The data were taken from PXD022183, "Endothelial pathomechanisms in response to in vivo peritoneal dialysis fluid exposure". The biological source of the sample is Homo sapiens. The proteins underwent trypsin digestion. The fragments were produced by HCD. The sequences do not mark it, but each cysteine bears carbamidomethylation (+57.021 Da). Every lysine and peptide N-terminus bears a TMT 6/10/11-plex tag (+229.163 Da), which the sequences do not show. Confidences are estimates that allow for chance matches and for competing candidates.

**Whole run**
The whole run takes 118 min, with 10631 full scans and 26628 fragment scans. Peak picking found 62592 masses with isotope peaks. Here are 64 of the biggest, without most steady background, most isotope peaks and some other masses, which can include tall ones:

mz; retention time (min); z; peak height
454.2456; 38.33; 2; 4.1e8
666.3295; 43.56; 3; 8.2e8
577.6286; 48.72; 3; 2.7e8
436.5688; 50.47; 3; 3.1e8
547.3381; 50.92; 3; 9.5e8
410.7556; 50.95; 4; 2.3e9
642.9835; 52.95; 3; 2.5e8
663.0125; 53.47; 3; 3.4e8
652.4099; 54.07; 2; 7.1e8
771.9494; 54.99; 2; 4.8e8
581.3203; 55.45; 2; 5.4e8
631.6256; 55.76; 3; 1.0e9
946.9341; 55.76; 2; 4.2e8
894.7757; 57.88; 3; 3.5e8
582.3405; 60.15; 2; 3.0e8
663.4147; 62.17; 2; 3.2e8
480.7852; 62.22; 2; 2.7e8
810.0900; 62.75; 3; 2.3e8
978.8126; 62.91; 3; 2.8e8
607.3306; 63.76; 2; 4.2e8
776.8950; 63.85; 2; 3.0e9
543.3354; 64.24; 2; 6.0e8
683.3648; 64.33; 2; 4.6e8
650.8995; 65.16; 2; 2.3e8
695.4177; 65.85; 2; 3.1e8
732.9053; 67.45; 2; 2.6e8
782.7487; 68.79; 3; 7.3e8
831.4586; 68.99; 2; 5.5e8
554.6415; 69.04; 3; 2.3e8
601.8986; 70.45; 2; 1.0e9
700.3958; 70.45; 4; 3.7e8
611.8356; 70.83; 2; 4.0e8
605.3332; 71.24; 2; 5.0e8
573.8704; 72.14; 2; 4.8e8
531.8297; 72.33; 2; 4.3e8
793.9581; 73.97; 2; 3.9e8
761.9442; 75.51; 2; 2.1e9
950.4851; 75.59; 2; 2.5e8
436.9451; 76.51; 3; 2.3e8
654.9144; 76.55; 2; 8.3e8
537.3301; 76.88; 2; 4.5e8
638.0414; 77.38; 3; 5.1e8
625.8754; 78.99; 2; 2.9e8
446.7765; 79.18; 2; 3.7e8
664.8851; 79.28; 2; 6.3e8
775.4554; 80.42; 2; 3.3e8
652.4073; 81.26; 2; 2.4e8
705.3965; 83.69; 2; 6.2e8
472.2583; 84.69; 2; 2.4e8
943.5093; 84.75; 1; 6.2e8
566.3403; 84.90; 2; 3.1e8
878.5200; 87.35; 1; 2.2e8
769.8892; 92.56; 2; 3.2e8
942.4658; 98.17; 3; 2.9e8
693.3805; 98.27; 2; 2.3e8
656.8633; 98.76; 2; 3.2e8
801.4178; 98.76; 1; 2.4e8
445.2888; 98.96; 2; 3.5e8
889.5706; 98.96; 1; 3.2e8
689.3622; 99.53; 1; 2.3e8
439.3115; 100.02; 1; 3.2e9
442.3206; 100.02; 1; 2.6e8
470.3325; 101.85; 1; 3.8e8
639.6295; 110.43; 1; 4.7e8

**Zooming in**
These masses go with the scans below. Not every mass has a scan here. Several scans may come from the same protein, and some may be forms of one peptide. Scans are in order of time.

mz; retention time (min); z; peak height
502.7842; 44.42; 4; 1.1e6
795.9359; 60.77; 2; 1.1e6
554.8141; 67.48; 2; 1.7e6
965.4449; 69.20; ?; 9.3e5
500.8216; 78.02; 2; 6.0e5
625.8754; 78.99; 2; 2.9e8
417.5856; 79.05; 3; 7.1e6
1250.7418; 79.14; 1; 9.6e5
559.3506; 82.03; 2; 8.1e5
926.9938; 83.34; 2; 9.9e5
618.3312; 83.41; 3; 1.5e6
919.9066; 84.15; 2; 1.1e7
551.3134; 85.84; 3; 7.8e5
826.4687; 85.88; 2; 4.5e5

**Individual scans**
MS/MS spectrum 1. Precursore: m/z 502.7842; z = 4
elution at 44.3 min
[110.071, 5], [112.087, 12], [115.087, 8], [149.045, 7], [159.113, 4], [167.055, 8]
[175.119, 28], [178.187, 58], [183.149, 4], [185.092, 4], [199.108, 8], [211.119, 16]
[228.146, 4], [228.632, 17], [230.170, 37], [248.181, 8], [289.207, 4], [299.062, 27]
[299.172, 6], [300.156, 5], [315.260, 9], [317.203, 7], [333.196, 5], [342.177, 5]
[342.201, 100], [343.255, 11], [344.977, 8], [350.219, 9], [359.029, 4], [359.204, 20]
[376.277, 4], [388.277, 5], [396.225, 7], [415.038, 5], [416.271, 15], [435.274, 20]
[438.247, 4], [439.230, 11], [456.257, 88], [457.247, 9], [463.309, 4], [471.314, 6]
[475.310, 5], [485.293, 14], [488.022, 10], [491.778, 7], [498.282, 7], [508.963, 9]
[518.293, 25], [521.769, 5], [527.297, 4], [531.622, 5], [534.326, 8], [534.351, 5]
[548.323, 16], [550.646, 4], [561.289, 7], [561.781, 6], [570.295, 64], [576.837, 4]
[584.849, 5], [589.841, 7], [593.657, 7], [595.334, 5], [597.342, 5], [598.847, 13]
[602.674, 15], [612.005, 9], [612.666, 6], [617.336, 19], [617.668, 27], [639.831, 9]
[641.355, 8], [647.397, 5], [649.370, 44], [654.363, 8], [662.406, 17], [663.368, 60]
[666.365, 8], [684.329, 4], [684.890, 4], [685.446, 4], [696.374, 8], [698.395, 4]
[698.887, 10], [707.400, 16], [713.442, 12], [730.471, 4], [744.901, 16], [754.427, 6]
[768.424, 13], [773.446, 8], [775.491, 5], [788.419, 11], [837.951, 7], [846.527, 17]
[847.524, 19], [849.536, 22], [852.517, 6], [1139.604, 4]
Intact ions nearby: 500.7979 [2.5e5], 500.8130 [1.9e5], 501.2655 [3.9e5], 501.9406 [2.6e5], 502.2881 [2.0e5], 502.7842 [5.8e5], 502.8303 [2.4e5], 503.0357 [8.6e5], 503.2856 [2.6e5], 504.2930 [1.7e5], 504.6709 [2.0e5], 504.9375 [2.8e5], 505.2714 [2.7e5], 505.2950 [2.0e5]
What each peak is: 175.119 [y(1)], 359.204 [y(3)], 456.257 [y(4)], 228.632 [y(4) 2+], 342.201 [y(6) 2+], 457.247 [y(8) 2+], 521.769 [y(9) 2+], 570.295 [y(10) 2+], 531.622 [y(14) 3+], 317.203 [b(1)], 416.271 [b(2)], 713.442 [b(5)], 435.274 [b(6) 2+], 548.323 [b(8) 2+], 598.847 [b(9) 2+], 663.368 [b(10) 2+], 698.887 [b(11) 2+], 518.293 [b(12) 3+], 550.646 [b(13) 3+], 612.005 [b(15) 3+], 342.177 [y(3)-NH3], 438.247 [y(4)-H2O], 439.230 [y(4)-NH3], 595.334 [y(5)-NH3], 666.365 [y(6)-NH3], 333.196 [y(6)-H2O 2+], 561.289 [y(10)-H2O 2+], 561.781 [y(10)-NH3 2+], 639.831 [y(11)-NH3 2+], 696.374 [y(12)-NH3 2+], 744.901 [y(13)-NH3 2+], 788.419 [y(14)-NH3 2+], 837.951 [y(15)-NH3 2+], 485.293 [b(3)-H2O], 852.517 [b(6)-NH3], 589.841 [b(9)-H2O 2+], 654.363 [b(10)-H2O 2+], 768.424 [b(12)-NH3 2+], 289.207 [a(1)], 388.277 [a(2)], 475.310 [a(3)], 685.446 [a(5)], 498.282 [prec-H2O 4+], 185.092 [internal-SP], 228.146 [internal-AR], 684.329 [internal-PETEAR], 112.087 [R-NH3 immonium], 230.170 [cleaved tag]
Putative peptide: SVSPLRPETEARPPSR
Probability: 99%
Also possible: none in contention
From: Isoform 2 of Synaptopodin (SYNPO, Q8N3V7-2)

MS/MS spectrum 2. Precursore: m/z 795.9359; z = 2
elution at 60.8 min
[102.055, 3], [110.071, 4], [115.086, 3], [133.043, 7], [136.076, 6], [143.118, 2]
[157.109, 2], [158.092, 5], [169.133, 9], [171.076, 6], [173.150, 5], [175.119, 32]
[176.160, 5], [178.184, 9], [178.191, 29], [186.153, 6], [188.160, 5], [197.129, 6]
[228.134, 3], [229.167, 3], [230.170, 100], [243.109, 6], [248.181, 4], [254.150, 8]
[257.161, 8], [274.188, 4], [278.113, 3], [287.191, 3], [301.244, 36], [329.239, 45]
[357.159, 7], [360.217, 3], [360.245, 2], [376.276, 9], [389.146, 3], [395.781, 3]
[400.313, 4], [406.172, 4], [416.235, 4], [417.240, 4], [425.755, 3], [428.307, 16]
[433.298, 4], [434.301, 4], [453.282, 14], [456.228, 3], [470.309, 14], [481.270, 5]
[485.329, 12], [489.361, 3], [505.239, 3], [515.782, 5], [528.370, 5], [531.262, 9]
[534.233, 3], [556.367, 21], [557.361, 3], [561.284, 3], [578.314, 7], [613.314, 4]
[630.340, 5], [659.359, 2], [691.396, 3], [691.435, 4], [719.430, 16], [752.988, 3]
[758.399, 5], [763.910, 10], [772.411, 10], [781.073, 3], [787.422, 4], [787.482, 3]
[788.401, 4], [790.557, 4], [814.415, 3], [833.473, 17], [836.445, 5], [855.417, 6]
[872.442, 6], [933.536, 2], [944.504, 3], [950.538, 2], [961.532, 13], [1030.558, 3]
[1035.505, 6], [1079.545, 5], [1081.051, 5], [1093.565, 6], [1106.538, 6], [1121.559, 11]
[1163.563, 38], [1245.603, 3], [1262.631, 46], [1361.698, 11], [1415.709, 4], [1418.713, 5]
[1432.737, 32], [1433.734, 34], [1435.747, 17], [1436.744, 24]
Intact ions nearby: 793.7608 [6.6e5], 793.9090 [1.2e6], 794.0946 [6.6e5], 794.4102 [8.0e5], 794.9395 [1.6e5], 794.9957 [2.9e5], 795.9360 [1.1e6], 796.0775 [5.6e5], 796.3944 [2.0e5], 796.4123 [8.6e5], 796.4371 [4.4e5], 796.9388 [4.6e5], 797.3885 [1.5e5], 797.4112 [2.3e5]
What each peak is: 175.119 [y(1)], 274.188 [y(2)], 470.309 [y(4)], 630.340 [y(5)], 758.399 [y(6)], 872.442 [y(7)], 1035.505 [y(8)], 1106.538 [y(9)], 1163.563 [y(10)], 1262.631 [y(11)], 329.239 [b(1)], 428.307 [b(2)], 485.329 [b(3)], 556.367 [b(4)], 719.430 [b(5)], 833.473 [b(6)], 961.532 [b(7)], 1121.559 [b(8)], 157.109 [y(1)-H2O], 158.092 [y(1)-NH3], 257.161 [y(2)-NH3], 453.282 [y(4)-NH3], 613.314 [y(5)-NH3], 855.417 [y(7)-NH3], 1245.603 [y(11)-NH3], 944.504 [b(7)-NH3], 301.244 [a(1)], 400.313 [a(2)], 528.370 [a(4)], 691.435 [a(5)], 933.536 [a(7)], 1093.565 [a(8)], 787.422 [prec-NH3 2+], 169.133 [internal-PV-CO], 197.129 [internal-PV], 228.134 [internal-VGA], 243.109 [internal-NQ], 278.113 [internal-YN], 357.159 [internal-CPV], 406.172 [internal-YNQ], 456.228 [internal-CPVV], 133.043 [C(cam) immonium], 136.076 [Y immonium], 230.170 [cleaved tag]
Putative peptide: VVGAYNQCPVVR
Probability: 99%
Also possible: none in contention
From: GH3 domain-containing protein (GHDC, Q8N2G8)

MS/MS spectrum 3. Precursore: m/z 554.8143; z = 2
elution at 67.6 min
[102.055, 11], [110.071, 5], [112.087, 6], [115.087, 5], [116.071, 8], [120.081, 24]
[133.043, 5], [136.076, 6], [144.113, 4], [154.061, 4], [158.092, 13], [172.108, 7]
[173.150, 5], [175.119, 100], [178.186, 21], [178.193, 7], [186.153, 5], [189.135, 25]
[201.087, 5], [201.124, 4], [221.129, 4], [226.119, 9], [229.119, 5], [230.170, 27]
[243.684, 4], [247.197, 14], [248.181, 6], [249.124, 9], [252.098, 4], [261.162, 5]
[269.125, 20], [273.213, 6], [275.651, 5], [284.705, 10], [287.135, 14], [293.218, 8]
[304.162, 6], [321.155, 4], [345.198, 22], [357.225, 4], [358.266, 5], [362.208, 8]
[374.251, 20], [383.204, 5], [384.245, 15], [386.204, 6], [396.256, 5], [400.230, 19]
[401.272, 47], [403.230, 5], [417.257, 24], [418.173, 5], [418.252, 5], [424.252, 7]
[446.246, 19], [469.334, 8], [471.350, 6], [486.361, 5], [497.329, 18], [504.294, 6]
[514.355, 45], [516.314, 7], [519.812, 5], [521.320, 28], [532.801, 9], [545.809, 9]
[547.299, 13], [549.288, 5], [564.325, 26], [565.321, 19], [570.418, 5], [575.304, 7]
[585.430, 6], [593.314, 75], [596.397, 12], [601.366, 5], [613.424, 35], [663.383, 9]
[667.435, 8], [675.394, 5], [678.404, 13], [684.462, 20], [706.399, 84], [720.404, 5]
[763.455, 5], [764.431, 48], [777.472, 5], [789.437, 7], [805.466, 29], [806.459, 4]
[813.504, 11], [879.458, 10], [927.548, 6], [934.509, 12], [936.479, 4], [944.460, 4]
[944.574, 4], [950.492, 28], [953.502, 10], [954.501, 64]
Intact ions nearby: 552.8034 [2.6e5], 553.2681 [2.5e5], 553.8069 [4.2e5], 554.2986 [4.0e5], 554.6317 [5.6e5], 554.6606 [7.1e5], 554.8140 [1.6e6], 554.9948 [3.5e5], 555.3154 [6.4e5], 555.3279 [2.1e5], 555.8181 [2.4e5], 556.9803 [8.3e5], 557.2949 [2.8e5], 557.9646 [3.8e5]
What each peak is: 175.119 [y(1)], 304.162 [y(2)], 403.230 [y(3)], 516.314 [y(4)], 663.383 [y(5)], 764.431 [y(6)], 345.198 [b(1)], 446.246 [b(2)], 593.314 [b(3)], 706.399 [b(4)], 805.466 [b(5)], 934.509 [b(6)], 158.092 [y(1)-NH3], 287.135 [y(2)-NH3], 386.204 [y(3)-NH3], 575.304 [b(3)-H2O], 418.252 [a(2)], 565.321 [a(3)], 678.404 [a(4)], 777.472 [a(5)], 545.809 [prec-H2O 2+], 362.208 [internal-TFL], 102.055 [E immonium], 112.087 [R-NH3 immonium], 120.081 [F immonium], 230.170 [cleaved tag]
Putative peptide: DTFLVER
Probability: 99%
Also possible: none in contention
From: Extracellular sulfatase Sulf-1 (SULF1, Q8IWU6)

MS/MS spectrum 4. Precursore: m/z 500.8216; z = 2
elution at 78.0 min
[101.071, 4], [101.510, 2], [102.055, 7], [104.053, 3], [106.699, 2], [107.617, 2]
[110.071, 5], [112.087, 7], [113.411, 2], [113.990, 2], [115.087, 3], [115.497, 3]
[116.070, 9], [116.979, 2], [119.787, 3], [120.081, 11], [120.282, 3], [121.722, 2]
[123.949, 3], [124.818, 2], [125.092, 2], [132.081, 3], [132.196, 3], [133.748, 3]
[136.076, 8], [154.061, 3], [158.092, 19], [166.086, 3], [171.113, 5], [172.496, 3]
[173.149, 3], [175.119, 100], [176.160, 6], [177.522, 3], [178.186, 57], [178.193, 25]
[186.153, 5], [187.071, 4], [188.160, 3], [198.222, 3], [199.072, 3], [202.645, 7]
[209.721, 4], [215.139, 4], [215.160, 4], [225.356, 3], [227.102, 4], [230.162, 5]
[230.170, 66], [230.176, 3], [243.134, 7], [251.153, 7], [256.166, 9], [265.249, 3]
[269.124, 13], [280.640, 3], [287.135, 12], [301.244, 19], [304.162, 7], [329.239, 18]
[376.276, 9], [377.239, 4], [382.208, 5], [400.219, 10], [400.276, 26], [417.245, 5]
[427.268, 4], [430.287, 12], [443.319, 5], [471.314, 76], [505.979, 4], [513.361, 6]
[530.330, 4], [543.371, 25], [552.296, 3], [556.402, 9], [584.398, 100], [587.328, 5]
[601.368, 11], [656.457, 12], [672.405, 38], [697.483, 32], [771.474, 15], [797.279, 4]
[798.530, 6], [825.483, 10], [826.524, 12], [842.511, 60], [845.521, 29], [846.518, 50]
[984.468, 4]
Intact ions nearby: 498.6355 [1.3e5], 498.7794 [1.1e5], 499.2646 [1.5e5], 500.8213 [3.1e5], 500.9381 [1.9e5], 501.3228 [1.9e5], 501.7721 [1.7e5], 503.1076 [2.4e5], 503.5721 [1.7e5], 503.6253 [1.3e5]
What each peak is: 175.119 [y(1)], 304.162 [y(2)], 417.245 [y(3)], 530.330 [y(4)], 601.368 [y(5)], 672.405 [y(6)], 329.239 [b(1)], 400.276 [b(2)], 471.314 [b(3)], 584.398 [b(4)], 697.483 [b(5)], 826.524 [b(6)], 158.092 [y(1)-NH3], 287.135 [y(2)-NH3], 400.219 [y(3)-NH3], 301.244 [a(1)], 443.319 [a(3)], 556.402 [a(4)], 798.530 [a(6)], 215.139 [internal-LE-CO], 243.134 [internal-LE], 256.166 [internal-AAL], 102.055 [E immonium], 112.087 [R-NH3 immonium], 230.170 [cleaved tag]
Putative peptide: VAALLER
Probability: 99%
Also possible: none in contention
From: Tyrosine-protein phosphatase non-receptor type 23 (PTPN23, Q9H3S7)

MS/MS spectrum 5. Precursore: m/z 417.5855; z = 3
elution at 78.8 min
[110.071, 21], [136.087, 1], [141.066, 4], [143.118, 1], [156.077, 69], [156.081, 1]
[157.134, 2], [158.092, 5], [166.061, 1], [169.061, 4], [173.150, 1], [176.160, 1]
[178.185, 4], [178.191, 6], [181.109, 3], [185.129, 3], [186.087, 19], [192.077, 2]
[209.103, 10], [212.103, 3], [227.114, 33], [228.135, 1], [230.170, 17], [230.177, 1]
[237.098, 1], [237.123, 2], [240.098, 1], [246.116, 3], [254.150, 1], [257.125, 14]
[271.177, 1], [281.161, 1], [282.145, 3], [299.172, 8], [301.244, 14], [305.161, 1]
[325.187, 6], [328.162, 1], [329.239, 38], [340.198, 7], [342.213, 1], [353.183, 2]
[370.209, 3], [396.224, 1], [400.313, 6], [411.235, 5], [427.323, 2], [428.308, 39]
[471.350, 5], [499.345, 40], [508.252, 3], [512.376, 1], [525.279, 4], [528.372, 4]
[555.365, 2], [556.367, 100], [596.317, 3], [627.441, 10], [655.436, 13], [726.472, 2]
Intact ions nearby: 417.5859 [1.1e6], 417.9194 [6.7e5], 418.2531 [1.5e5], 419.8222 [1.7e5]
What each peak is: 156.077 [y(1)], 227.114 [y(2)], 340.198 [y(3)], 411.235 [y(4)], 525.279 [y(5)], 596.317 [y(6)], 329.239 [b(1)], 428.308 [b(2)], 499.345 [b(3)], 556.367 [b(4)], 655.436 [b(5)], 726.472 [b(6)], 209.103 [y(2)-H2O], 508.252 [y(5)-NH3], 301.244 [a(1)], 400.313 [a(2)], 471.350 [a(3)], 528.372 [a(4)], 627.441 [a(5)], 157.134 [internal-AL-CO], 158.092 [internal-AN-CO], 185.129 [internal-AL], 186.087 [internal-AN], 228.135 [internal-VAG], 257.125 [internal-ANA], 299.172 [internal-NAL], 370.209 [internal-ANAL], 110.071 [H immonium], 230.170 [cleaved tag]
Putative peptide: VVAGVANALAH
Probability: 99%
Also possible: none in contention
From: Hemoglobin subunit beta (HBB, P68871) (or a close relative)

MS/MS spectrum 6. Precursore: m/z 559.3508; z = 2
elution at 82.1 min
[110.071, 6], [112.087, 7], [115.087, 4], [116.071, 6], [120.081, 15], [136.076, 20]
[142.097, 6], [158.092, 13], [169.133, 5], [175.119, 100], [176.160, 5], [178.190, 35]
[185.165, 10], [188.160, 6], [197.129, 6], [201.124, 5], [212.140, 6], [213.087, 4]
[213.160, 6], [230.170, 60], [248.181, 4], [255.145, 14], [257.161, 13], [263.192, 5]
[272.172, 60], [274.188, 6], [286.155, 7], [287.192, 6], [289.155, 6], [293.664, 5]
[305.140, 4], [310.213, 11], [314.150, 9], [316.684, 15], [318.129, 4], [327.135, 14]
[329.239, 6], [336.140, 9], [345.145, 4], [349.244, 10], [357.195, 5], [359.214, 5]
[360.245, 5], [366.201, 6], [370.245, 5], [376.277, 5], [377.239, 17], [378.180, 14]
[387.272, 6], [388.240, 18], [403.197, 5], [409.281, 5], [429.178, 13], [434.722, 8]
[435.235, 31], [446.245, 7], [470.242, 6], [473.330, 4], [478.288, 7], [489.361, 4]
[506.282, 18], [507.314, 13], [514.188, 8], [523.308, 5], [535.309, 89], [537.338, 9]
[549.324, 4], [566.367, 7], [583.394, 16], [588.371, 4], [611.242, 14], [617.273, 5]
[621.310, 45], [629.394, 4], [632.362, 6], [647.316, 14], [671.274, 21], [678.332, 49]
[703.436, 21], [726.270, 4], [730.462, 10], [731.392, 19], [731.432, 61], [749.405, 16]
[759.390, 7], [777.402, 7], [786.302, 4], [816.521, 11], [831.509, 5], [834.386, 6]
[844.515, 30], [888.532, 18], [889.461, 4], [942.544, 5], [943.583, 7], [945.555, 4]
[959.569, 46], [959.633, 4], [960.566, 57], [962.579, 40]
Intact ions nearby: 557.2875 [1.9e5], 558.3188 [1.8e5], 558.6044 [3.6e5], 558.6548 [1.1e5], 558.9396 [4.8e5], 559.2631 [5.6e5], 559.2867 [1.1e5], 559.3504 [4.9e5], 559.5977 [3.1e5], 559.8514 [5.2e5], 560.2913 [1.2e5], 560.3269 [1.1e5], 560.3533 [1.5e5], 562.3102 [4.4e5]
What each peak is: 175.119 [y(1)], 274.188 [y(2)], 387.272 [y(3)], 583.394 [y(5)], 730.462 [y(6)], 831.509 [y(7)], 287.192 [b(1)], 388.240 [b(2)], 535.309 [b(3)], 632.362 [b(4)], 731.432 [b(5)], 844.515 [b(6)], 943.583 [b(7)], 158.092 [y(1)-NH3], 257.161 [y(2)-NH3], 370.245 [y(3)-NH3], 566.367 [y(5)-NH3], 360.245 [a(2)], 507.314 [a(3)], 703.436 [a(5)], 816.521 [a(6)], 310.213 [internal-PVL], 409.281 [internal-PVLV], 112.087 [R-NH3 immonium], 120.081 [F immonium], 230.170 [cleaved tag]
Putative peptide: GTFPVLVR
Probability: 99%
Also possible: none in contention
From: Cyclin-dependent kinase inhibitor 1C (CDKN1C, P49918)

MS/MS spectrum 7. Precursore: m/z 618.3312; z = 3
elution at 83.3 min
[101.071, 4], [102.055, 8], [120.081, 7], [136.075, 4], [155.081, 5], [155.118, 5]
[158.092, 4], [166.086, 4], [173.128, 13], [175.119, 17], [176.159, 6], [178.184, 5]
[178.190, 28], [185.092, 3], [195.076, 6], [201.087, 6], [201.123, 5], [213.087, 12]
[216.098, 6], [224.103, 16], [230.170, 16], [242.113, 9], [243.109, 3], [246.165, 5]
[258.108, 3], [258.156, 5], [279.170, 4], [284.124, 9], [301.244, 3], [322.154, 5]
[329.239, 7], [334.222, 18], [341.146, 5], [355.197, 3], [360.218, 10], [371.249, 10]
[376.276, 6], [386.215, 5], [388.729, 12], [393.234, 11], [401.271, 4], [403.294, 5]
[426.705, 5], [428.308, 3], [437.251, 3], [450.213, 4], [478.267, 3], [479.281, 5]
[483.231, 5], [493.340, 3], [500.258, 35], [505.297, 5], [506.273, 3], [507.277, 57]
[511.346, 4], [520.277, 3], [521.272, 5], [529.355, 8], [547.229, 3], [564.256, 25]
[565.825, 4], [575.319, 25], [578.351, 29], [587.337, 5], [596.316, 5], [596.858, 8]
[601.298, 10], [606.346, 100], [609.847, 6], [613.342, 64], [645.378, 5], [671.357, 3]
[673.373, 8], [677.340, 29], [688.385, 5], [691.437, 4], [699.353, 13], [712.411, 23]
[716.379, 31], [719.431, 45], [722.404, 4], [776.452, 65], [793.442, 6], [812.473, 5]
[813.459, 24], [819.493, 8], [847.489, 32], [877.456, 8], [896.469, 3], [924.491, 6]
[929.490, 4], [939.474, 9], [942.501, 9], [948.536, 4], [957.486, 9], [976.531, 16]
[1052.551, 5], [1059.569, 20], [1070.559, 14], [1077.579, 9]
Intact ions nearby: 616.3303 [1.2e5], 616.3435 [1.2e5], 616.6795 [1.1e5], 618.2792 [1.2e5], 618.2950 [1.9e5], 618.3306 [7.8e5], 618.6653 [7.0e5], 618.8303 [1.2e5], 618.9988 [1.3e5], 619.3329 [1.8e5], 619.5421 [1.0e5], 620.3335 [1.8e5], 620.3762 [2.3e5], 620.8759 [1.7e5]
What each peak is: 175.119 [y(1)], 322.154 [y(2)], 450.213 [y(3)], 564.256 [y(4)], 677.340 [y(5)], 877.456 [y(7)], 393.234 [b(1)], 507.277 [b(2)], 606.346 [b(3)], 719.431 [b(4)], 776.452 [b(5)], 847.489 [b(6)], 976.531 [b(7)], 1077.579 [b(8)], 158.092 [y(1)-NH3], 258.156 [y(2)-CH4SO], 386.215 [y(3)-CH4SO], 500.258 [y(4)-CH4SO], 547.229 [y(4)-NH3], 613.342 [y(5)-CH4SO], 712.411 [y(6)-CH4SO], 813.459 [y(7)-CH4SO], 942.501 [y(8)-CH4SO], 1070.559 [y(10)-CH4SO], 1059.569 [b(8)-H2O], 479.281 [a(2)], 578.351 [a(3)], 691.437 [a(4)], 819.493 [a(6)], 948.536 [a(7)], 173.128 [internal-TV-CO], 201.087 [internal-AE], 201.123 [internal-TV], 243.109 [internal-NQ], 258.108 [internal-GAE], 101.071 [Q immonium], 102.055 [E immonium], 136.075 [Y immonium], 230.170 [cleaved tag]
Putative peptide: YNVLGAETVLNQM[Oxidation]R
Probability: 99%
Also possible: none in contention
From: Heterogeneous nuclear ribonucleoprotein U-like protein 2 (HNRNPUL2, Q1KMD3)

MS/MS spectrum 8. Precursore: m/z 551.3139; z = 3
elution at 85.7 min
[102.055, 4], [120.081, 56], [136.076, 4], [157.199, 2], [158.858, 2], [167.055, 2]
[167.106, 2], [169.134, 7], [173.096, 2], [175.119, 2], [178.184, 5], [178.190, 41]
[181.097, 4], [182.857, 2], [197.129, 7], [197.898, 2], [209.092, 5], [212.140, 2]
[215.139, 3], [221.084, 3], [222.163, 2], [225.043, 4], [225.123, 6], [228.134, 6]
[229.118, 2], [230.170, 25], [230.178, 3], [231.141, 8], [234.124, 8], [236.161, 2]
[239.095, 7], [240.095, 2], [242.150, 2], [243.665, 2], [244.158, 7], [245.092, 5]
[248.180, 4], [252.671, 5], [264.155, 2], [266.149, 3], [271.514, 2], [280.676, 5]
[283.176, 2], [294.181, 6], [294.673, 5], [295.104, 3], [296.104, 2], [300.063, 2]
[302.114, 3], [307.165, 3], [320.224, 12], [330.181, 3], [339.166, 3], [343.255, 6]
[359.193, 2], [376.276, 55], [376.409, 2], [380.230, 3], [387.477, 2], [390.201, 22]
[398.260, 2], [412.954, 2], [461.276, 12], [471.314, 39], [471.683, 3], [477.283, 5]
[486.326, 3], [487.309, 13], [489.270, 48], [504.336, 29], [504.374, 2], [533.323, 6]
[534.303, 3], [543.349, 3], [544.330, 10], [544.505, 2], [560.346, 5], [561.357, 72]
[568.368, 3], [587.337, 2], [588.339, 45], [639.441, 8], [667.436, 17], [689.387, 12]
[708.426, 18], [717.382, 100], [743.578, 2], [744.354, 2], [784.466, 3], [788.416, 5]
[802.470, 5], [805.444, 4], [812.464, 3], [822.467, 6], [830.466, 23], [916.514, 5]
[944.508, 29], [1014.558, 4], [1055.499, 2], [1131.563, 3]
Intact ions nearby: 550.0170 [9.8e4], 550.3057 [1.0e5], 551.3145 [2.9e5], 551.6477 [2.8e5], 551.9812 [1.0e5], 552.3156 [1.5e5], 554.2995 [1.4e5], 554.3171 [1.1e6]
What each peak is: 376.276 [y(1)], 504.336 [y(2)], 252.671 [y(2) 2+], 561.357 [y(3)], 708.426 [y(4)], 822.467 [y(5)], 390.201 [b(1)], 489.270 [b(2)], 588.339 [b(3)], 717.382 [b(4)], 830.466 [b(5)], 944.508 [b(6)], 486.326 [y(2)-H2O], 487.309 [y(2)-NH3], 244.158 [y(2)-NH3 2+], 543.349 [y(3)-H2O], 544.330 [y(3)-NH3], 805.444 [y(5)-NH3], 1131.563 [b(8)-NH3], 461.276 [a(2)], 560.346 [a(3)], 689.387 [a(4)], 802.470 [a(5)], 916.514 [a(6)], 228.134 [internal-LN], 229.118 [internal-VE], 102.055 [E immonium], 120.081 [F immonium], 230.170 [cleaved tag]
Putative peptide: CVVELNFGQK
Probability: 99%
Also possible: none in contention
From: Heterogeneous nuclear ribonucleoprotein U-like protein 2 (HNRNPUL2, Q1KMD3)

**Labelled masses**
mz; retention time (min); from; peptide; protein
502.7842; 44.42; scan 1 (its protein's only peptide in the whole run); SVSPLRPETEARPPSR; SYNPO (rests on one peptide)
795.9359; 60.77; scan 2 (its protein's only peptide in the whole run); VVGAYNQCPVVR; GHDC (rests on one peptide)
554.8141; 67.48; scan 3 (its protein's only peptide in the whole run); DTFLVER; SULF1 (rests on one peptide)
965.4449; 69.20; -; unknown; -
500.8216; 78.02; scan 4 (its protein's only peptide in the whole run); VAALLER; PTPN23 (rests on one peptide)
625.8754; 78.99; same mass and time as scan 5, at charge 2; VVAGVANALAH; HBB (or a close relative)
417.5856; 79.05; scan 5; VVAGVANALAH; HBB (or a close relative)
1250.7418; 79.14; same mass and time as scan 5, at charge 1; VVAGVANALAH; HBB (or a close relative)
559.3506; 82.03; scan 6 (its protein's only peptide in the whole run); GTFPVLVR; CDKN1C (rests on one peptide)
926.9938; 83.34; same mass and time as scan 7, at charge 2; YNVLGAETVLNQM[Oxidation]R; HNRNPUL2
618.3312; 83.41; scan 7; YNVLGAETVLNQM[Oxidation]R; HNRNPUL2
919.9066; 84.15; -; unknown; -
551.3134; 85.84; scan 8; CVVELNFGQK; HNRNPUL2
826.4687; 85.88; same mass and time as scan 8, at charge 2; CVVELNFGQK; HNRNPUL2

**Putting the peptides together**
- Scans 7 and 8: 2 peptides of Heterogeneous nuclear ribonucleoprotein U-like protein 2 (HNRNPUL2, Q1KMD3). These scans cover residues 408-417 and 481-494 of its 747 residues.